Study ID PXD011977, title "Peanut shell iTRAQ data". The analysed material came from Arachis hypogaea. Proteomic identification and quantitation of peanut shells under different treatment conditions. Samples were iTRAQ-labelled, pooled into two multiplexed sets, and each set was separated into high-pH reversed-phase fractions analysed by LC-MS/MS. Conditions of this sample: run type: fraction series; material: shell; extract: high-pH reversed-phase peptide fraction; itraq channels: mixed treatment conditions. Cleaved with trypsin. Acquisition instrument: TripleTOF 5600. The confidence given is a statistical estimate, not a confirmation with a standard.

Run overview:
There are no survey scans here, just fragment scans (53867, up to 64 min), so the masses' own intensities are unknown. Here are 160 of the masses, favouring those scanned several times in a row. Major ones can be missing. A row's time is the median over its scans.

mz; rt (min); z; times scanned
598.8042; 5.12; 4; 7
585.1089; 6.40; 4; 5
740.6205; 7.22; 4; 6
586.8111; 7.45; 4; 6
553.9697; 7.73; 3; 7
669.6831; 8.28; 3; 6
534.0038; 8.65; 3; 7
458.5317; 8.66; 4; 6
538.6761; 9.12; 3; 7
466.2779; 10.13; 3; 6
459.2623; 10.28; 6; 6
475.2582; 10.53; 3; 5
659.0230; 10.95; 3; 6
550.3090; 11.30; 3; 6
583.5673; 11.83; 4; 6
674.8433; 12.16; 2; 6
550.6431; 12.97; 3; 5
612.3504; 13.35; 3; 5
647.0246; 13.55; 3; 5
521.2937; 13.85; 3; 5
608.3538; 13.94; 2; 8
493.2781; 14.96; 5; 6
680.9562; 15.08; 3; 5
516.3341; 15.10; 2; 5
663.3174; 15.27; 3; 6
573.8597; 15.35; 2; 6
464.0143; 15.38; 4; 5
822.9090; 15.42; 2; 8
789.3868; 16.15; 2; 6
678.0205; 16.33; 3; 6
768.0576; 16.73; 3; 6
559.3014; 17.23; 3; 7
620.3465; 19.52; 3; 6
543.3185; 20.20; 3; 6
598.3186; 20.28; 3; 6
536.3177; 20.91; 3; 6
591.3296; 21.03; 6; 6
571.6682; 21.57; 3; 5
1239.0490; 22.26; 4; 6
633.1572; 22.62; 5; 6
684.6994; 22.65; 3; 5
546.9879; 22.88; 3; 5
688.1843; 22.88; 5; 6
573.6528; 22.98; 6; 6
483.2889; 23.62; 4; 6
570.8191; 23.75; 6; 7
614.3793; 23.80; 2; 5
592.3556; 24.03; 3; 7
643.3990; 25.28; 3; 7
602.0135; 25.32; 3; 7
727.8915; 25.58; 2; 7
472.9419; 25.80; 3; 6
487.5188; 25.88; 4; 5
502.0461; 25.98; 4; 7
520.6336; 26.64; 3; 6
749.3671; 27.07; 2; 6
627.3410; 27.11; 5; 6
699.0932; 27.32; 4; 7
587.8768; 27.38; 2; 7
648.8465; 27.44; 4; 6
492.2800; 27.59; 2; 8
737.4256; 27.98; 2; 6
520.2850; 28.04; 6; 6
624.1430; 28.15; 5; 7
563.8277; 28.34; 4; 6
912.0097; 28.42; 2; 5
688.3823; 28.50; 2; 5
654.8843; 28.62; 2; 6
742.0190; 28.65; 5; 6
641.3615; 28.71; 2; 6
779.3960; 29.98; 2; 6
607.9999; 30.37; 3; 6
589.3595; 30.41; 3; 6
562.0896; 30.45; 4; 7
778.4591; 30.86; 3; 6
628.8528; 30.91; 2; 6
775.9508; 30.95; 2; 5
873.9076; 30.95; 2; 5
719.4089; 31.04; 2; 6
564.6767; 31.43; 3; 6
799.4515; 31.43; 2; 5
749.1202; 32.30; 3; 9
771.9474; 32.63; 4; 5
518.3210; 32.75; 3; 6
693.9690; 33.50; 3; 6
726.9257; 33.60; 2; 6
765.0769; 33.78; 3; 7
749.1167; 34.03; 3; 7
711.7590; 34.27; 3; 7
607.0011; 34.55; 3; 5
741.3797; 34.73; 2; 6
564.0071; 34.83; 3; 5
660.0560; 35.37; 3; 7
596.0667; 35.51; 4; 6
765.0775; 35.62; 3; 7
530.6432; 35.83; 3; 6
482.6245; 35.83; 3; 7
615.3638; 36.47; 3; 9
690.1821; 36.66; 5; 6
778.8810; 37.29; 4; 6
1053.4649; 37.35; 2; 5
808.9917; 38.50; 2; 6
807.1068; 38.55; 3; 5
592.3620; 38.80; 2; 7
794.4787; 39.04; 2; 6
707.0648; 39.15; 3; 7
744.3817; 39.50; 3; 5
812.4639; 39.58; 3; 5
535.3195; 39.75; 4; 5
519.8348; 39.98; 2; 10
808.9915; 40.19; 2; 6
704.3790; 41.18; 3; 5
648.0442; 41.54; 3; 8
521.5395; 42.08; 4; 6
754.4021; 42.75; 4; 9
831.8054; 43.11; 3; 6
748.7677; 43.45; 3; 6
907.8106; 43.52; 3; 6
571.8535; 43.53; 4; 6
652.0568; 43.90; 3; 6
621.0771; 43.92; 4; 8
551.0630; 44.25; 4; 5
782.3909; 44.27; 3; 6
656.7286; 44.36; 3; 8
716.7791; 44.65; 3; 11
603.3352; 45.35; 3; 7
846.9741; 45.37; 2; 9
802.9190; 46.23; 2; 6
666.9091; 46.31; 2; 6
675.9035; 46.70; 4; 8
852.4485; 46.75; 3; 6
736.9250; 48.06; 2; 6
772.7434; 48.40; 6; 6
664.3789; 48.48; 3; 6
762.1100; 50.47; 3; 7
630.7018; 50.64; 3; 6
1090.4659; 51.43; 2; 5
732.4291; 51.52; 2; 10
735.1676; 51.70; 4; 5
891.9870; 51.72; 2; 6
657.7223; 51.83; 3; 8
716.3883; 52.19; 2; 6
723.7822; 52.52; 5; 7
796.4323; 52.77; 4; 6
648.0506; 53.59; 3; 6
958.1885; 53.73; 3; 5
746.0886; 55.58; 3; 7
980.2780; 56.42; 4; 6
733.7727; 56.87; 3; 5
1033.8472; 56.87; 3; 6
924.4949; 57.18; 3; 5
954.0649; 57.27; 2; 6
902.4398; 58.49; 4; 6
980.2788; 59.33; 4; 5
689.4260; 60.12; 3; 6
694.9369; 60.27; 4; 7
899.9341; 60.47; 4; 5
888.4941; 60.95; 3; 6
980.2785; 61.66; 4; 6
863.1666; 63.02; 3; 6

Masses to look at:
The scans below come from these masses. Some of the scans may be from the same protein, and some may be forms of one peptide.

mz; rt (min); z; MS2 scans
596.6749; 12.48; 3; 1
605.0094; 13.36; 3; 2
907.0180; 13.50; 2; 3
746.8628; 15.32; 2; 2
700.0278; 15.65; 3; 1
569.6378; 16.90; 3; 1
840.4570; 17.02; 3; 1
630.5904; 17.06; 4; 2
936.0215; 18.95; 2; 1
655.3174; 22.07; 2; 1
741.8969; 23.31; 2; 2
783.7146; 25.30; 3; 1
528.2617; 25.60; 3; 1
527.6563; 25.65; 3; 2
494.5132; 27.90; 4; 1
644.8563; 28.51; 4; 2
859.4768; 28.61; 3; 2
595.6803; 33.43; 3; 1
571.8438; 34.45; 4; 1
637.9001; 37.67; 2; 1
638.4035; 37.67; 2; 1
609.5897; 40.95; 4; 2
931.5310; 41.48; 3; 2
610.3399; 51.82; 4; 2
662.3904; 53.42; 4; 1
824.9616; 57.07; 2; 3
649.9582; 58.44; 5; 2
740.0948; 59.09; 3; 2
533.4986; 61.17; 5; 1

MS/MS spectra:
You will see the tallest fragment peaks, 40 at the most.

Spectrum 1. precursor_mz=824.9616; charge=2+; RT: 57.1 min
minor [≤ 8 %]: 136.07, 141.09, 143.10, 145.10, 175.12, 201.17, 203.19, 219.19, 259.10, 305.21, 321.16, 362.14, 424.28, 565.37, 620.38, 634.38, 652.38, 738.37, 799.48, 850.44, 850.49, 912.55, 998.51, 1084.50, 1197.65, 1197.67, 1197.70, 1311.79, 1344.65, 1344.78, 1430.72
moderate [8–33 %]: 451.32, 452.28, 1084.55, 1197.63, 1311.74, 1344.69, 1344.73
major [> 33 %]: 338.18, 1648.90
Suggested sequence: [iTRAQ8plex]-FLSFIGNLDYR
How sure: 99%
Protein: RRM domain-containing protein (Ahy_B05g079566, A0A444ZAA2)
Annotated peaks: y1+ +R (175.12), y2+ +Y (338.18), y7+ (850.44), y9+ +SF (1084.55), y10+ +L (1197.63), b1+ +[iTRAQ8plex]-F (452.28), b2+ +L (565.37), b4+ +SF (799.48), b5+ +I (912.55), b9+ (1311.74), y2-NH3+ (321.16), b3-H2O+ (634.38), a1+ (424.28), parent+ (1648.90), immonium Y (136.07), tag ion (305.21)

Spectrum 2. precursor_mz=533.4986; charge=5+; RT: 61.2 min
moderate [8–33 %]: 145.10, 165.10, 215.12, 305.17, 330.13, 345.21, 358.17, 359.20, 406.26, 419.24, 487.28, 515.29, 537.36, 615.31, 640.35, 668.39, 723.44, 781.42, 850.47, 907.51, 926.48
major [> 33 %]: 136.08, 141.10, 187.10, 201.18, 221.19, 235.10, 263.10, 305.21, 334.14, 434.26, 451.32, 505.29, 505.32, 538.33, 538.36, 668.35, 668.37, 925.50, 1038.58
Suggested sequence: [iTRAQ8plex]-EAYLSGLLEDVDFALGQSK[iTRAQ8plex]
How sure: 90%
Protein: Purple acid phosphatase (Ahy_B03g061944, A0A444ZSJ4)
Annotated peaks: y1+ +K[iTRAQ8plex] (451.32), y2+ +S (538.36), y4+ +GQ (723.44), b1+ +[iTRAQ8plex]-E (434.26), b2+ +A (505.29), b3+ +Y (668.35), b6+ +LSG (925.50), b7+ +L (1038.58), b2-H2O+ (487.28), b5-H2O+ (850.47), a1+ (406.26), a3+ (640.35), internal DF (263.10), internal DVD (330.13), immonium Y (136.08), tag ion (305.21)

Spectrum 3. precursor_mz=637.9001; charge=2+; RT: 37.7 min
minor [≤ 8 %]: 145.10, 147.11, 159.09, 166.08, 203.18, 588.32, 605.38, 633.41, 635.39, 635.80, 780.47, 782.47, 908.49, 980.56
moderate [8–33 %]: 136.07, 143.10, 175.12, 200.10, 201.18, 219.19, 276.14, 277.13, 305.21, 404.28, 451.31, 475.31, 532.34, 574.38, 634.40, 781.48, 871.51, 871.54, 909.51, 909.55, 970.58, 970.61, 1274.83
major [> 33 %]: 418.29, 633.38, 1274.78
Suggested sequence: [iTRAQ8plex]-VAVILWNR
How sure: 90%
Protein: Alpha-galactosidase (Ahy_A05g023683, A0A445D468)
Annotated peaks: y4+ (588.32), y7+ +AVI (871.51), b1+ +[iTRAQ8plex]-V (404.28), b2+ +A (475.31), b3+ +V (574.38), parent+ (1274.78), tag ion (305.21)

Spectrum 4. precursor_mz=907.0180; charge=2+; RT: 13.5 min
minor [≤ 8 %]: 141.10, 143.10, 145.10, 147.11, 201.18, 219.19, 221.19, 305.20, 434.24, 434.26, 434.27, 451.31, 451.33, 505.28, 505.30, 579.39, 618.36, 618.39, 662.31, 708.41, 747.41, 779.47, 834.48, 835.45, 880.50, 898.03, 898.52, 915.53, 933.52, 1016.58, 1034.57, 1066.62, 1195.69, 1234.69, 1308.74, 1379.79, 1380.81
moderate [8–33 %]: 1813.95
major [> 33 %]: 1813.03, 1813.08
Suggested sequence: [iTRAQ8plex]-EALESVTAEQK[iTRAQ8plex]
How sure: 99%
Protein: Transmembrane emp24 domain-containing protein (Ahy_A09g042399, A0A444XW24)
Annotated peaks: y1+ +K[iTRAQ8plex] (451.31), y2+ +Q (579.39), y3+ +E (708.41), y4+ +A (779.47), y5+ +T (880.50), y7+ +SV (1066.62), y9+ +LE (1308.74), y10+ +A (1379.79), b1+ +[iTRAQ8plex]-E (434.26), b2+ +A (505.30), b3+ +L (618.36), b4+ +E (747.41), b6+ +SV (933.52), b7+ +T (1034.57), parent-NH3++ (898.52), parent+ (1813.03)

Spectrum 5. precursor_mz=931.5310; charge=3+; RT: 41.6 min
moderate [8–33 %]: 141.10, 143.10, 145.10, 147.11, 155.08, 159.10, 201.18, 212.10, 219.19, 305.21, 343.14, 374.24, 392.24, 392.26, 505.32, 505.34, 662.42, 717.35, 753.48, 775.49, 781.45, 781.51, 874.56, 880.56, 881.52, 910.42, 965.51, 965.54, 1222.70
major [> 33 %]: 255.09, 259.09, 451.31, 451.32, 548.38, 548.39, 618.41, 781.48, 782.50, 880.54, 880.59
Suggested sequence: [iTRAQ8plex]-SILYVPGMGPLNNEEVINPK[iTRAQ8plex]
How sure: 99%
Protein: Histidine kinase/HSP90-like ATPase domain-containing protein (Ahy_B05g076766, A0A444Z3X1)
Annotated peaks: y1+ +K[iTRAQ8plex] (451.32), y2+ +P (548.38), y3+ +N (662.42), y4+ +I (775.49), y5+ +V (874.56), b2+ +[iTRAQ8plex]-SI (505.32), b3+ +L (618.41), b4+ +Y (781.48), b5+ +V (880.54), b9+ (1222.70), a4+ (753.48), tag ion (305.21)

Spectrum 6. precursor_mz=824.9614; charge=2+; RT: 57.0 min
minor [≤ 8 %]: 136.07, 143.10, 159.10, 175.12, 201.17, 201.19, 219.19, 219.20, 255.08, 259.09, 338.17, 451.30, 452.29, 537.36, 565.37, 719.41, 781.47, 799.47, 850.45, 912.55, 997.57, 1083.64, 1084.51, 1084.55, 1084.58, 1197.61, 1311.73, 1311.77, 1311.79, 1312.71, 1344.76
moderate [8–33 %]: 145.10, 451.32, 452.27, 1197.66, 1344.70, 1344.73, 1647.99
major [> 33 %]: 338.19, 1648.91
Same precursor as scan 1 and at about the same time. Recurring here: scan 1's b4+, b5+, b9+, y1+, y2+, y7+, y9+ and y10+.
Suggested sequence: [iTRAQ8plex]-FLSFIGNLDYR
How sure: 99%
Protein: RRM domain-containing protein (Ahy_B05g079566, A0A444ZAA2)
Annotated peaks: y1+ +R (175.12), y2+ +Y (338.19), y7+ (850.45), y9+ +SF (1084.55), y10+ +L (1197.61), b1+ +[iTRAQ8plex]-F (452.27), b2+ +L (565.37), b4+ +SF (799.47), b5+ +I (912.55), b7+ +GN (1083.64), b9+ +LD (1311.73), b4-H2O+ (781.47), a2+ (537.36), parent+ (1648.91), immonium Y (136.07)

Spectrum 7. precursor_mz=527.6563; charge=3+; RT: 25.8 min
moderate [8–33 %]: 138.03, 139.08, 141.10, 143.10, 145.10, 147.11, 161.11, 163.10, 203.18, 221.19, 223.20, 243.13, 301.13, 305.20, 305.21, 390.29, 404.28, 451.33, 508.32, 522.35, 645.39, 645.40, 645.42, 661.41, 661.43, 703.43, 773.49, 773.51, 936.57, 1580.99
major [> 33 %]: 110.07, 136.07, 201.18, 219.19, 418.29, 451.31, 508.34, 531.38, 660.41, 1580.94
Suggested sequence: [iTRAQ8plex]-LLELYHGK[iTRAQ8plex]
How sure: 99%
Protein: Glutamate--cysteine ligase, chloroplastic (Ahy_A03g012574, A0A445DTW0)
Annotated peaks: y1+ +K[iTRAQ8plex] (451.33), y2+ +G (508.34), y3+ +H (645.40), b1+ +[iTRAQ8plex]-L (418.29), b2+ +L (531.38), b3+ +E (660.41), b4+ +L (773.51), b5+ +Y (936.57), a1+ (390.29), tag ion (305.21)

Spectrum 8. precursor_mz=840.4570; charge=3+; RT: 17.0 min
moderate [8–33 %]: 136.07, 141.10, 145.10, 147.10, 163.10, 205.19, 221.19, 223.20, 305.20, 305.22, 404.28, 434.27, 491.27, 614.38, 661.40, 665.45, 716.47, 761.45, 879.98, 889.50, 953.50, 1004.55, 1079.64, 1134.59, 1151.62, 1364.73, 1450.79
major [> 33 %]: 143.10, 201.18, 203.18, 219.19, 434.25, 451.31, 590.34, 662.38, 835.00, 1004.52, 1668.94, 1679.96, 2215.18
Suggested sequence: [iTRAQ8plex]-EVEK[iTRAQ8plex]EEYNEFYK[iTRAQ8plex]
How sure: 90%
Protein: Histidine kinase/HSP90-like ATPase domain-containing protein (Ahy_B05g076766, A0A444Z3X1)
Annotated peaks: y1+ +K[iTRAQ8plex] (451.31), y2+ +Y (614.38), y3+ +F (761.45), y5+ +NE (1004.55), b1+ +[iTRAQ8plex]-E (434.25), b10++ (953.50), tag ion (305.22)

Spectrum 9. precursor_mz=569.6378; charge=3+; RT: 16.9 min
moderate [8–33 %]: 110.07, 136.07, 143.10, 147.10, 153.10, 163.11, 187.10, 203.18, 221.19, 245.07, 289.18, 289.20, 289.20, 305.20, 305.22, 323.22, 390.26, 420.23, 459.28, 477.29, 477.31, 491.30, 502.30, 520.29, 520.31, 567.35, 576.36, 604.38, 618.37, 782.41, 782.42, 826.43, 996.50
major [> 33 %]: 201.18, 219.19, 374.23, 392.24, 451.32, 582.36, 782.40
Suggested sequence: [iTRAQ8plex]-SQFDVDEMK[iTRAQ8plex]
How sure: 99%
Protein: Acyl-coenzyme A oxidase (Ahy_A01g002915, A0A445ES50)
Annotated peaks: y1+ +K[iTRAQ8plex] (451.32), y2+ +M (582.36), y4+ +DE (826.43), b1+ +[iTRAQ8plex]-S (392.24), b2+ +Q (520.29), b4+ +FD (782.40), b6+ +VD (996.50), b2-H2O+ (502.30)

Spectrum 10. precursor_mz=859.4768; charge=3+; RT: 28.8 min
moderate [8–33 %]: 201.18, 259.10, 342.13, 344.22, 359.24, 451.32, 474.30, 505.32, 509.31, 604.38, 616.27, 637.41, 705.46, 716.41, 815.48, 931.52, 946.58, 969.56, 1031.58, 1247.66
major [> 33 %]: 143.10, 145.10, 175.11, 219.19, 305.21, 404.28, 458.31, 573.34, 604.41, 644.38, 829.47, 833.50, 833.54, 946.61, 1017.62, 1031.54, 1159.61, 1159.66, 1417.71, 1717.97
Suggested sequence: [iTRAQ8plex]-VTVTQLAAAGNSGATTNAADVALR
How sure: 99%
Protein: RRM domain-containing protein (Ahy_A03g014797, A0A445DYM4)
Annotated peaks: y3+ +ALR (359.24), y4+ +V (458.31), y5+ +D (573.34), y6+ +A (644.38), y10+ (1031.54), y12+ +GA (1159.61), y15+ +GNS (1417.71), b1+ +[iTRAQ8plex]-V (404.28), b2+ +T (505.32), b3+ +V (604.41), b4+ +T (705.46), b5+ +Q (833.50), b6+ +L (946.58), b7+ +A (1017.62), b5-H2O+ (815.48), tag ion (305.21)

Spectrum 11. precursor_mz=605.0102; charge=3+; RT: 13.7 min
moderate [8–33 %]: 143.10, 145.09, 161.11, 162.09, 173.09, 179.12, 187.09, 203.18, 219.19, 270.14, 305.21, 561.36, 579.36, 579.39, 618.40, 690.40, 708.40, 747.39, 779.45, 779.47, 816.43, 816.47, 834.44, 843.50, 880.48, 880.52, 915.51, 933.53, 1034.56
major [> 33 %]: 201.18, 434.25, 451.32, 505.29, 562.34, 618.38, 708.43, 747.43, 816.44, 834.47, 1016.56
Same neutral mass as scan 4, in a different charge state and at about the same time. Recurring here: scan 4's b2+, b3+, b4+, b6+, b7+, y1+, y2+ and y3+.
Suggested sequence: [iTRAQ8plex]-EALESVTAEQK[iTRAQ8plex]
How sure: 99%
Protein: Transmembrane emp24 domain-containing protein (Ahy_A09g042399, A0A444XW24)
Annotated peaks: y1+ +K[iTRAQ8plex] (451.32), y2+ +Q (579.39), y3+ +E (708.43), y4+ +A (779.45), y5+ +T (880.52), y10++ (690.40), b1+ +[iTRAQ8plex]-E (434.25), b2+ +A (505.29), b3+ +L (618.38), b4+ +E (747.43), b5+ +S (834.44), b6+ +V (933.53), b7+ +T (1034.56), y2-NH3+ (562.34), b5-H2O+ (816.44), b6-H2O+ (915.51), b7-H2O+ (1016.56), tag ion (305.21)

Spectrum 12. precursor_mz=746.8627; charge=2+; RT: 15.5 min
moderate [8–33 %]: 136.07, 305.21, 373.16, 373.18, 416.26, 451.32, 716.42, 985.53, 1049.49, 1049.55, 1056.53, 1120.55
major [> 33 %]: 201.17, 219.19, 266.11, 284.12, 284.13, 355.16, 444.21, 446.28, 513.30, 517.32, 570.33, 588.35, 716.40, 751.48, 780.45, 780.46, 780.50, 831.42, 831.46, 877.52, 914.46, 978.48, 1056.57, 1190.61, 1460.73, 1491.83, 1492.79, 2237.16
Suggested sequence: [Acetyl]-ATSAAAM[Oxidation]DGAAAASLR
How sure: 90%
Protein: Pyridoxal phosphate homeostasis protein (Ahy_A04g021182, A0A445DJX5)
Annotated peaks: y4+ (446.28), y5+ +A (517.32), y6+ +A (588.35), y8+ +GA (716.40), y9+ +D (831.42), y10+ +M[Oxidation] (978.48), y11+ +A (1049.49), y12+ +A (1120.55), b4+ (373.18), b5+ +A (444.21), y6-H2O+ (570.33), b3-H2O+ (284.13), b4-H2O+ (355.16)

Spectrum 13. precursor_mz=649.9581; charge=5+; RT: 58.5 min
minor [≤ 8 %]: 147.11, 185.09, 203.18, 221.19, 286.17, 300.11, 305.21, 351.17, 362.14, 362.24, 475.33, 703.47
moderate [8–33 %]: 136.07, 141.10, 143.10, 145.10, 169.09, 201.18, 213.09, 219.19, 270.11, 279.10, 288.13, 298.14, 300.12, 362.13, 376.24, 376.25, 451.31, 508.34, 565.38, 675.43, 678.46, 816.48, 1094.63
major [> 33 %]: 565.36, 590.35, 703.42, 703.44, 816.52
Suggested sequence: [iTRAQ8plex]-AVDLLYDTALISSGFTPDSPAELGGK[iTRAQ8plex]
How sure: 90%
Protein: Histidine kinase/HSP90-like ATPase domain-containing protein (Ahy_B05g076766, A0A444Z3X1)
Annotated peaks: y1+ +K[iTRAQ8plex] (451.31), y2+ +G (508.34), y3+ +G (565.36), y4+ +L (678.46), b1+ +[iTRAQ8plex]-A (376.25), b2+ +V (475.33), b3+ +D (590.35), b4+ +L (703.42), b5+ +L (816.52), b7+ +YD (1094.63), internal SP (185.09), internal PD (213.09), internal YD (279.10), internal PDS (300.12), immonium Y (136.07)

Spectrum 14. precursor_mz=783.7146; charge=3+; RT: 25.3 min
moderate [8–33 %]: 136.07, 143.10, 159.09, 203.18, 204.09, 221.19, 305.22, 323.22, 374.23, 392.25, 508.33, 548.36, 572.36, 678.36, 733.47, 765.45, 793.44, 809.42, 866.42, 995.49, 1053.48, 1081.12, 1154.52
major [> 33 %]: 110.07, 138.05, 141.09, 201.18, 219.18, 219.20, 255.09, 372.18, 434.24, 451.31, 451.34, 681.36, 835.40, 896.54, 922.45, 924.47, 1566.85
Suggested sequence: [iTRAQ8plex]-DNWDSMTSLADQN[Deamidated]DK[iTRAQ8plex]
How sure: 90%
Protein: Alpha-galactosidase (Ahy_A05g023683, A0A445D468)
Annotated peaks: y1+ +K[iTRAQ8plex] (451.31), y3+ +N[Deamidated]D (681.36), y4+ +Q (809.42), y5+ +D (924.47), y6+ +A (995.49), b4+ (835.40), b6+ +SM (1053.48), b7+ +T (1154.52), a1+ (392.25), immonium W (159.09)

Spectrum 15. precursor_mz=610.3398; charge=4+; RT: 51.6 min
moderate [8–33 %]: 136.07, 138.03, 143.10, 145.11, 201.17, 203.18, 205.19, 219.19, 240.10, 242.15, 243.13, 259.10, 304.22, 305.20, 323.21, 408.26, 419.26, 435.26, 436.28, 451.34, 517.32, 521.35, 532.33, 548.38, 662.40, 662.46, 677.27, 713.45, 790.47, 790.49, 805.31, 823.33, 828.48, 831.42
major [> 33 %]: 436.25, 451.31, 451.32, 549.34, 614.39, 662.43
Suggested sequence: no peptide assigned

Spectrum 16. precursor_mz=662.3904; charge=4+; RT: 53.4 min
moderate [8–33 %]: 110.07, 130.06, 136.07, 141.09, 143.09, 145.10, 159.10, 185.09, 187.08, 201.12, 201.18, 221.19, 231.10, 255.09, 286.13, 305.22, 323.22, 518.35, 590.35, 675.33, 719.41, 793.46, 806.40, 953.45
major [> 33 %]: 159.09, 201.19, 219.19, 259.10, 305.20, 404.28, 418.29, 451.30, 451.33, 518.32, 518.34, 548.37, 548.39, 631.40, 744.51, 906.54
Suggested sequence: not identified

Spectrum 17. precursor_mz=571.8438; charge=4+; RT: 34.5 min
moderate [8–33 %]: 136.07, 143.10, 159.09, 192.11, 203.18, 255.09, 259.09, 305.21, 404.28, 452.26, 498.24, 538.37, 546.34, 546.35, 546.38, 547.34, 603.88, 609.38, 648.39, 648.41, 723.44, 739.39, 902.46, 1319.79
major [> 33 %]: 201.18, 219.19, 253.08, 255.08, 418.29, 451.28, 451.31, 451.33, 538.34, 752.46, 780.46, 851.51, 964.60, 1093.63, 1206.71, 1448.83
Suggested sequence: [iTRAQ8plex]-LQPHALELLELNASK[iTRAQ8plex]
How sure: 99%
Protein: Uncharacterized protein (Ahy_A08g038982, A0A445BV48)
Annotated peaks: y1+ +K[iTRAQ8plex] (451.31), y2+ +S (538.34), y3+ +A (609.38), y4+ +N (723.44), b1+ +[iTRAQ8plex]-L (418.29), b2+ +Q (546.35), b4+ +PH (780.46), b5+ +A (851.51), b6+ +L (964.60), b7+ +E (1093.63), b8+ +L (1206.71), b9+ +L (1319.79), b10+ +E (1448.83), a4+ (752.46), tag ion (305.21)

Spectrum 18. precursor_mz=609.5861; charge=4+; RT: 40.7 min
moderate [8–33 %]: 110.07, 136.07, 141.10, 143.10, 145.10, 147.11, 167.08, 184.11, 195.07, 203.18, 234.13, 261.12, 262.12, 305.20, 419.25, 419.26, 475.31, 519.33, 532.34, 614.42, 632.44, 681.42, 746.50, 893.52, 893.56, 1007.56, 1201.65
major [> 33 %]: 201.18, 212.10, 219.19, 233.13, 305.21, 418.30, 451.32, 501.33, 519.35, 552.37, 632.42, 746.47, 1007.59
Suggested sequence: [iTRAQ8plex]-ITLNFNPNPYFEETK[iTRAQ8plex]
How sure: 99%
Protein: Uncharacterized protein (Ahy_A01g000080, A0A445EJD7)
Annotated peaks: y1+ +K[iTRAQ8plex] (451.32), y2+ +T (552.37), y3+ +E (681.42), b1+ +[iTRAQ8plex]-I (418.30), b2+ +T (519.35), b3+ +L (632.42), b4+ +N (746.47), b6+ +FN (1007.59), b2-H2O+ (501.33), b3-H2O+ (614.42), b8-NH3+ (1201.65), internal PY-CO (233.13), internal PY (261.12), internal NF (262.12), tag ion (305.21)

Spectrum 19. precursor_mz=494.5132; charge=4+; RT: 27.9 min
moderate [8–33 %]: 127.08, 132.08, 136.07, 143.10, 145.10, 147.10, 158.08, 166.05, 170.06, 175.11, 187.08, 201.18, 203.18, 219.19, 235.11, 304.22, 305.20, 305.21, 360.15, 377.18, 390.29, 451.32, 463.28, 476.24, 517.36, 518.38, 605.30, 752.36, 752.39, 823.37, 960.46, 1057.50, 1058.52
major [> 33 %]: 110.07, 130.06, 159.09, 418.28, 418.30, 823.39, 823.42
Suggested sequence: [iTRAQ8plex]-IVWAGSPHAFEVSDR
How sure: 99%
Protein: Acyl-coenzyme A oxidase (Ahy_A01g002915, A0A445ES50)
Annotated peaks: y3+ +SDR (377.18), y4+ +V (476.24), y5+ +E (605.30), y6+ +F (752.36), y7+ +A (823.39), y8+ +H (960.46), y9+ +P (1057.50), b1+ +[iTRAQ8plex]-I (418.30), b2+ +V (517.36), y3-NH3+ (360.15), tag ion (305.21)

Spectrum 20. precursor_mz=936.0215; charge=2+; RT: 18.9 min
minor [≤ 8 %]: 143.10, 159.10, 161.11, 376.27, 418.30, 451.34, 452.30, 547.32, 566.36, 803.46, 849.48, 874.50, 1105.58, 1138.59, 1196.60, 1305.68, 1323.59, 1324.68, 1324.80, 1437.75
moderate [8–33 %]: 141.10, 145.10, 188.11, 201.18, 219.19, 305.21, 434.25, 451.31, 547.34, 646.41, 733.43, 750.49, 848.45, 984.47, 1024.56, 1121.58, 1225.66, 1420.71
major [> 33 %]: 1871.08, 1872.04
Suggested sequence: [iTRAQ8plex]-ELVSN[Deamidated]ASDALDK[iTRAQ8plex]
How sure: 95%
Protein: Histidine kinase/HSP90-like ATPase domain-containing protein (Ahy_B05g076766, A0A444Z3X1)
Annotated peaks: y1+ +K[iTRAQ8plex] (451.31), y8+ (1138.59), y10+ +VS (1324.68), y11+ +L (1437.75), b1+ +[iTRAQ8plex]-E (434.25), b2+ +L (547.34), b3+ +V (646.41), b4+ +S (733.43), b8+ (1121.58), b10+ +AL (1305.68), b11+ +D (1420.71), tag ion (305.21)

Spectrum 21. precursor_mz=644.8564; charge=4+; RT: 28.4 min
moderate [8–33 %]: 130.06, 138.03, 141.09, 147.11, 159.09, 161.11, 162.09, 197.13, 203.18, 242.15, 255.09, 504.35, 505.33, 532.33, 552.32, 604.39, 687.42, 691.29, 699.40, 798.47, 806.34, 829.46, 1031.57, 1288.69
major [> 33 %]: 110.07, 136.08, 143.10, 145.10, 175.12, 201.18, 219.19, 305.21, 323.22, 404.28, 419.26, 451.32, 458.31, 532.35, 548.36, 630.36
Same neutral mass as scan 10, in a different charge state and at about the same time. Shared peaks include that scan's b1+, b2+ and y4+.
Suggested sequence: [iTRAQ8plex]-VTVTQLAAAGNSGATTNAADVALR
How sure: 90%
Protein: RRM domain-containing protein (Ahy_A03g014797, A0A445DYM4)
Annotated peaks: y1+ +R (175.12), y4+ +VAL (458.31), y8+ (829.46), y10+ +TT (1031.57), b1+ +[iTRAQ8plex]-V (404.28), b2+ +T (505.33), b3+ +V (604.39), tag ion (305.21)

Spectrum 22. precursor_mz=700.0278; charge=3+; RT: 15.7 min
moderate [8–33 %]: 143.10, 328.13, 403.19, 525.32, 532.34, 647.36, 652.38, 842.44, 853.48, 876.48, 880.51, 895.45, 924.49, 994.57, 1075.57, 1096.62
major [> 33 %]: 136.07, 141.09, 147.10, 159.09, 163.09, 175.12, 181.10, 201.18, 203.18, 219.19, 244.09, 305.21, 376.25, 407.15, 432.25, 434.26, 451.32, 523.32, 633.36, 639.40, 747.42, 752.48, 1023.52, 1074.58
Suggested sequence: unidentified

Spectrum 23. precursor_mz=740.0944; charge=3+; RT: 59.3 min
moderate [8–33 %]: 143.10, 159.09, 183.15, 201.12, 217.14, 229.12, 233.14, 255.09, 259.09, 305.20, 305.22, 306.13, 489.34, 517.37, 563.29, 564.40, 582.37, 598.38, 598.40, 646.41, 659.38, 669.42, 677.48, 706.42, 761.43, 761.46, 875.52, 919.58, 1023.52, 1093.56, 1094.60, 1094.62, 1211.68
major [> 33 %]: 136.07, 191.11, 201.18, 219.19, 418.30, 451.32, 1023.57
Suggested sequence: [iTRAQ8plex]-LVEDFDALAGTIAFK[iTRAQ8plex]
How sure: 99%
Protein: HotDog ACOT-type domain-containing protein (Ahy_A03g011439, A0A445DQU8)
Annotated peaks: y1+ +K[iTRAQ8plex] (451.32), y2+ +F (598.38), y3+ +A (669.42), b1+ +[iTRAQ8plex]-L (418.30), b2+ +V (517.37), b3+ +E (646.41), b4+ +D (761.43), b6+ +FD (1023.52)

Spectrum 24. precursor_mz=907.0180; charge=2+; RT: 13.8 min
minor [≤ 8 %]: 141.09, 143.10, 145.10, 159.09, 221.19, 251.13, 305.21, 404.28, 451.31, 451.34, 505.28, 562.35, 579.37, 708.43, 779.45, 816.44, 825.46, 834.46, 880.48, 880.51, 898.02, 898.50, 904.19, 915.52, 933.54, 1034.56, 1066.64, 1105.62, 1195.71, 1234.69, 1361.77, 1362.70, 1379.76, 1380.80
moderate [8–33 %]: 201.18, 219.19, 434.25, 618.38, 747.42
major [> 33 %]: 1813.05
Same precursor as scan 4 and at about the same time. Recurring here: scan 4's b1+, b3+, b4+, b7+, y2+ and y5+.
Suggested sequence: [iTRAQ8plex]-EALESVTAEQK[iTRAQ8plex]
How sure: 99%
Protein: Transmembrane emp24 domain-containing protein (Ahy_A09g042399, A0A444XW24)
Annotated peaks: y2+ +QK[iTRAQ8plex] (579.37), y3+ +E (708.43), y4+ +A (779.45), y5+ +T (880.51), y10+ (1379.76), b1+ +[iTRAQ8plex]-E (434.25), b2+ +A (505.28), b3+ +L (618.38), b4+ +E (747.42), b5+ +S (834.46), b7+ +VT (1034.56), b8+ +A (1105.62), b10+ +EQ (1362.70), y2-NH3+ (562.35), y10-H2O+ (1361.77), b5-H2O+ (816.44), b6-H2O+ (915.52), parent-H2O++ (898.02), parent-NH3++ (898.50)

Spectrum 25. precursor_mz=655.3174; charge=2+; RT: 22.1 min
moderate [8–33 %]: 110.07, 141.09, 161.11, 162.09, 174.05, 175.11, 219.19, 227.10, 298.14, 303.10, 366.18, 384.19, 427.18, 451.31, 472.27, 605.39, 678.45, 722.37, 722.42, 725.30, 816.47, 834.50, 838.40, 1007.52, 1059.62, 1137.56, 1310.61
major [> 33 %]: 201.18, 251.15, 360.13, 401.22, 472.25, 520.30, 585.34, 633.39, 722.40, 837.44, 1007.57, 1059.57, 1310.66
Suggested sequence: [Acetyl]-MEGIDHLAPER
How sure: 99%
Protein: Acyl-coenzyme A oxidase (Ahy_A01g002915, A0A445ES50)
Annotated peaks: y3+ +PER (401.22), y4+ +A (472.25), y5+ +L (585.34), y6+ +H (722.40), y7+ +D (837.44), y9+ +GI (1007.52), b2+ +[Acetyl]-ME (303.10), b3+ +G (360.13), b6+ +IDH (725.30), y3-NH3+ (384.19), internal APE (298.14), internal IDH (366.18)

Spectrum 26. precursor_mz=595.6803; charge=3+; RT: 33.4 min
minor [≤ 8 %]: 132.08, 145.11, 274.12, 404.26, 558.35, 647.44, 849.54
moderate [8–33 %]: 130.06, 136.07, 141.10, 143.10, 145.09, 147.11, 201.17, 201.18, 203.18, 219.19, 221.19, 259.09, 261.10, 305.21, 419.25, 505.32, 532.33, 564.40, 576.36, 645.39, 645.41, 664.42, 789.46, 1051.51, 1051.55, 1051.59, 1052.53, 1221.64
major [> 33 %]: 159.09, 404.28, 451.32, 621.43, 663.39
Suggested sequence: [iTRAQ8plex]-VTASWSDLGLK[iTRAQ8plex]
How sure: 99%
Protein: Alpha-galactosidase (Ahy_A05g023683, A0A445D468)
Annotated peaks: y1+ +K[iTRAQ8plex] (451.32), y2+ +L (564.40), y3+ +G (621.43), y5+ +DL (849.54), b1+ +[iTRAQ8plex]-V (404.28), b2+ +T (505.32), b3+ +A (576.36), b4+ +S (663.39), b7+ +WSD (1051.55), b9+ +LG (1221.64), b3-H2O+ (558.35), b4-H2O+ (645.39), internal SW (274.12), immonium W (159.09)

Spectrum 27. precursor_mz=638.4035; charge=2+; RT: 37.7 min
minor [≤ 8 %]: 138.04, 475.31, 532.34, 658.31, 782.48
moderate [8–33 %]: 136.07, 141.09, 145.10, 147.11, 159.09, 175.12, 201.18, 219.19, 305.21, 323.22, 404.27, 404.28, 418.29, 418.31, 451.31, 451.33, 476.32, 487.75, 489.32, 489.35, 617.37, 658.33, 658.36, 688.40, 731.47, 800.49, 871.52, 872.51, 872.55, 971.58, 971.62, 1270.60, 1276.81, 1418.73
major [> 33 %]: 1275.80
Suggested sequence: [iTRAQ8plex]-VAVILWNR isolated at M+1
How sure: 35%
Protein: Alpha-galactosidase (Ahy_A05g023683, A0A445D468), if the peptide is right
Annotated peaks: y1+ +R (175.12), y6+ (800.49), y7+ +A (871.52), b1+ +[iTRAQ8plex]-V (404.28), b2+ +A (475.31), tag ion (305.21)

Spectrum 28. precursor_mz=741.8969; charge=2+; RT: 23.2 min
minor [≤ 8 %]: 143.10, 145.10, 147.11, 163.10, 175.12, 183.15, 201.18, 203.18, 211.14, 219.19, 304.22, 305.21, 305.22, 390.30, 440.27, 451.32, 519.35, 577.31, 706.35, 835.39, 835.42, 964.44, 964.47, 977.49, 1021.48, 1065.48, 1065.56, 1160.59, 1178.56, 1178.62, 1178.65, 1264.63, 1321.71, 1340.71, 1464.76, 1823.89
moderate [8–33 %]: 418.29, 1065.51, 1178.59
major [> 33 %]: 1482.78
Suggested sequence: [iTRAQ8plex]-LTEEEASMLR
How sure: 90%
Protein: Acyl-coenzyme A oxidase (Ahy_A01g002915, A0A445ES50)
Annotated peaks: y5+ (577.31), y6+ +E (706.35), y7+ +E (835.39), y8+ +E (964.44), y9+ +T (1065.48), b1+ +[iTRAQ8plex]-L (418.29), b2+ +T (519.35), a1+ (390.30)

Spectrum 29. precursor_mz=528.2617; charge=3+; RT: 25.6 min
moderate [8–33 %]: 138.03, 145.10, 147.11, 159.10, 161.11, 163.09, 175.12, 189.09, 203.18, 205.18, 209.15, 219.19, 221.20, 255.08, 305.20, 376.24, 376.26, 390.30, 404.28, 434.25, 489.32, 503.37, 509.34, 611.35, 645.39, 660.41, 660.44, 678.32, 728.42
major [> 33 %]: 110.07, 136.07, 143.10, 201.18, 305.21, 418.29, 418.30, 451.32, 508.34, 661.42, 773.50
Suggested sequence: [iTRAQ8plex]-EEDFFGELHR
How sure: 90%
Protein: polynucleotide adenylyltransferase (Ahy_B03g062427, A0A444ZUC6)
Annotated peaks: y1+ +R (175.12), b1+ +[iTRAQ8plex]-E (434.25), b3+ +ED (678.32)

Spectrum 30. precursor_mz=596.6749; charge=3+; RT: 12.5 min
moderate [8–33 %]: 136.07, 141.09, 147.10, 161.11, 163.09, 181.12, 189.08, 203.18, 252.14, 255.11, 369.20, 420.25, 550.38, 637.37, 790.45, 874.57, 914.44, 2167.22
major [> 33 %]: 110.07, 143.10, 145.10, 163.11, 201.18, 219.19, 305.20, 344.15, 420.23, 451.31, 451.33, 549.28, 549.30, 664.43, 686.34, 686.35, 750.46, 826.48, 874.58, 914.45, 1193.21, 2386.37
Suggested sequence: [iTRAQ8plex]-DEHLDPINVK[iTRAQ8plex]
How sure: 99%
Protein: Transmembrane emp24 domain-containing protein (Ahy_A09g042399, A0A444XW24)
Annotated peaks: y1+ +K[iTRAQ8plex] (451.33), y2+ +V (550.38), y3+ +N (664.43), y5+ +PI (874.57), b2+ +[iTRAQ8plex]-DE (549.28), b3+ +H (686.34), b5+ +LD (914.45)

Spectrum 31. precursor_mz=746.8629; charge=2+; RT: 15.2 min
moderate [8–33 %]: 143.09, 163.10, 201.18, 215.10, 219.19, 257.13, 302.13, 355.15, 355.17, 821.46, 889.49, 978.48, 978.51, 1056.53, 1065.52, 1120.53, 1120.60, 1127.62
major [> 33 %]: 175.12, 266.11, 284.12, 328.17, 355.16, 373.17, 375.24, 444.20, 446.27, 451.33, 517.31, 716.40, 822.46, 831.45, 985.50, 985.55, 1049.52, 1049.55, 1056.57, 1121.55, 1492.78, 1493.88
The same precursor as scan 12 and at about the same time. The peaks in common include scan 12's b5+, y4+, y8+ and y10+.
Suggested sequence: [Acetyl]-ATSAAAM[Oxidation]DGAAAASLR
How sure: 99%
Protein: Pyridoxal phosphate homeostasis protein (Ahy_A04g021182, A0A445DJX5)
Annotated peaks: y1+ +R (175.12), y3+ +SL (375.24), y4+ +A (446.27), y5+ +A (517.31), y8+ +GAA (716.40), y9+ +D (831.45), y10+ +M[Oxidation] (978.48), y11+ +A (1049.52), y12+ +A (1120.53), b2+ +[Acetyl]-AT (215.10), b3+ +S (302.13), b4+ +A (373.17), b5+ +A (444.20), b4-H2O+ (355.16)

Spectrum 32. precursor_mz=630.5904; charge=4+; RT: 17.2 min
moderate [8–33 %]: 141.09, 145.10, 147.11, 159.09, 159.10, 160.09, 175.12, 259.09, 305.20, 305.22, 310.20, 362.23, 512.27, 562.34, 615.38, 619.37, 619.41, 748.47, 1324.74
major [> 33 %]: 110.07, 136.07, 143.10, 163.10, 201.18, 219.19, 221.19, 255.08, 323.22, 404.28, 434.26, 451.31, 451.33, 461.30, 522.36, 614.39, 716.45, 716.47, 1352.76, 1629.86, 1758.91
Suggested sequence: [iTRAQ8plex]-EVEK[iTRAQ8plex]EEYNEFYK[iTRAQ8plex]
How sure: 90%
Protein: Histidine kinase/HSP90-like ATPase domain-containing protein (Ahy_B05g076766, A0A444Z3X1)
Annotated peaks: y2+ +YK[iTRAQ8plex] (614.39), b1+ +[iTRAQ8plex]-E (434.26), b6+ (1352.76), b9+ +YNE (1758.91)

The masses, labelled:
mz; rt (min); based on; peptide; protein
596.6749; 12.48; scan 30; [iTRAQ8plex]-DEHLDPINVK[iTRAQ8plex]; Transmembrane emp24 domain-containing protein (A0A444XW24)
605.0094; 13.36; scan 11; [iTRAQ8plex]-EALESVTAEQK[iTRAQ8plex]; Transmembrane emp24 domain-containing protein (A0A444XW24)
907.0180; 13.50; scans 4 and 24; [iTRAQ8plex]-EALESVTAEQK[iTRAQ8plex]; Transmembrane emp24 domain-containing protein (A0A444XW24)
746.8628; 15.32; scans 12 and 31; [Acetyl]-ATSAAAM[Oxidation]DGAAAASLR; Pyridoxal phosphate homeostasis protein (A0A445DJX5)
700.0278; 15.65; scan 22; unknown; -
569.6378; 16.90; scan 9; [iTRAQ8plex]-SQFDVDEMK[iTRAQ8plex]; Acyl-coenzyme A oxidase (A0A445ES50)
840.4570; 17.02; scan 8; [iTRAQ8plex]-EVEK[iTRAQ8plex]EEYNEFYK[iTRAQ8plex]; Histidine kinase/HSP90-like ATPase domain-containing protein (A0A444Z3X1)
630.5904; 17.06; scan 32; [iTRAQ8plex]-EVEK[iTRAQ8plex]EEYNEFYK[iTRAQ8plex]; Histidine kinase/HSP90-like ATPase domain-containing protein (A0A444Z3X1)
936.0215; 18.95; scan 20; [iTRAQ8plex]-ELVSN[Deamidated]ASDALDK[iTRAQ8plex]; Histidine kinase/HSP90-like ATPase domain-containing protein (A0A444Z3X1)
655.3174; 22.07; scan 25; [Acetyl]-MEGIDHLAPER; Acyl-coenzyme A oxidase (A0A445ES50)
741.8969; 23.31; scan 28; [iTRAQ8plex]-LTEEEASMLR; Acyl-coenzyme A oxidase (A0A445ES50)
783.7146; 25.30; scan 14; [iTRAQ8plex]-DNWDSMTSLADQN[Deamidated]DK[iTRAQ8plex]; Alpha-galactosidase (A0A445D468)
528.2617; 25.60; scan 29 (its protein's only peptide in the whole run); [iTRAQ8plex]-EEDFFGELHR; polynucleotide adenylyltransferase (A0A444ZUC6) (rests on one peptide)
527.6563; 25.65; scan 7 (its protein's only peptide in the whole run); [iTRAQ8plex]-LLELYHGK[iTRAQ8plex]; Glutamate--cysteine ligase, chloroplastic (A0A445DTW0) (rests on one peptide)
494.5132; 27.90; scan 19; [iTRAQ8plex]-IVWAGSPHAFEVSDR; Acyl-coenzyme A oxidase (A0A445ES50)
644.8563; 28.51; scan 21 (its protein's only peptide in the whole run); [iTRAQ8plex]-VTVTQLAAAGNSGATTNAADVALR; RRM domain-containing protein (A0A445DYM4) (rests on one peptide)
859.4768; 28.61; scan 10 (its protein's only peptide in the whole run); [iTRAQ8plex]-VTVTQLAAAGNSGATTNAADVALR; RRM domain-containing protein (A0A445DYM4) (rests on one peptide)
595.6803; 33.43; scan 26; [iTRAQ8plex]-VTASWSDLGLK[iTRAQ8plex]; Alpha-galactosidase (A0A445D468)
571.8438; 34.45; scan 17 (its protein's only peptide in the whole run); [iTRAQ8plex]-LQPHALELLELNASK[iTRAQ8plex]; Uncharacterized protein (A0A445BV48) (rests on one peptide)
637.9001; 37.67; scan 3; [iTRAQ8plex]-VAVILWNR; Alpha-galactosidase (A0A445D468)
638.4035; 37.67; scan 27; [iTRAQ8plex]-VAVILWNR isolated at M+1 (only a guess); Alpha-galactosidase (A0A445D468), if the peptide is right
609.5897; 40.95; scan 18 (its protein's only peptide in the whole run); [iTRAQ8plex]-ITLNFNPNPYFEETK[iTRAQ8plex]; Uncharacterized protein (A0A445EJD7) (rests on one peptide)
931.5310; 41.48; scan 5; [iTRAQ8plex]-SILYVPGMGPLNNEEVINPK[iTRAQ8plex]; Histidine kinase/HSP90-like ATPase domain-containing protein (A0A444Z3X1)
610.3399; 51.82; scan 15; unknown; -
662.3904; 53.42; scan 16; unknown; -
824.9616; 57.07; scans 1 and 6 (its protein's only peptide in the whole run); [iTRAQ8plex]-FLSFIGNLDYR; RRM domain-containing protein (A0A444ZAA2) (rests on one peptide)
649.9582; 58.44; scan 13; [iTRAQ8plex]-AVDLLYDTALISSGFTPDSPAELGGK[iTRAQ8plex]; Histidine kinase/HSP90-like ATPase domain-containing protein (A0A444Z3X1)
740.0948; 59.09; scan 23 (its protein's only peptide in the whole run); [iTRAQ8plex]-LVEDFDALAGTIAFK[iTRAQ8plex]; HotDog ACOT-type domain-containing protein (A0A445DQU8) (rests on one peptide)
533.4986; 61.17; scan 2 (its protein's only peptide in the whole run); [iTRAQ8plex]-EAYLSGLLEDVDFALGQSK[iTRAQ8plex]; Purple acid phosphatase (A0A444ZSJ4) (rests on one peptide)

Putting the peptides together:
- Scans 3, 14 and 26: 3 peptides of Alpha-galactosidase (Ahy_A05g023683, A0A445D468). These scans cover residues 277-291, 365-372 and 379-389 of its 429 residues. Scan 27 may belong here too.
- Scans 4, 11, 24 and 30: 2 peptides of Transmembrane emp24 domain-containing protein (Ahy_A09g042399, A0A444XW24). These scans cover residues 136-145 and 151-161 of its 216 residues.
- Scans 5, 8, 13, 20 and 32: 4 peptides of Histidine kinase/HSP90-like ATPase domain-containing protein (Ahy_B05g076766, A0A444Z3X1). These scans cover residues 115-126, 355-366, 391-410 and 716-741 of its 800 residues.
- Scans 9, 19, 25 and 28: 4 peptides of Acyl-coenzyme A oxidase (Ahy_A01g002915, A0A445ES50). These scans cover residues 1-11, 14-37 and 81-90 of its 668 residues.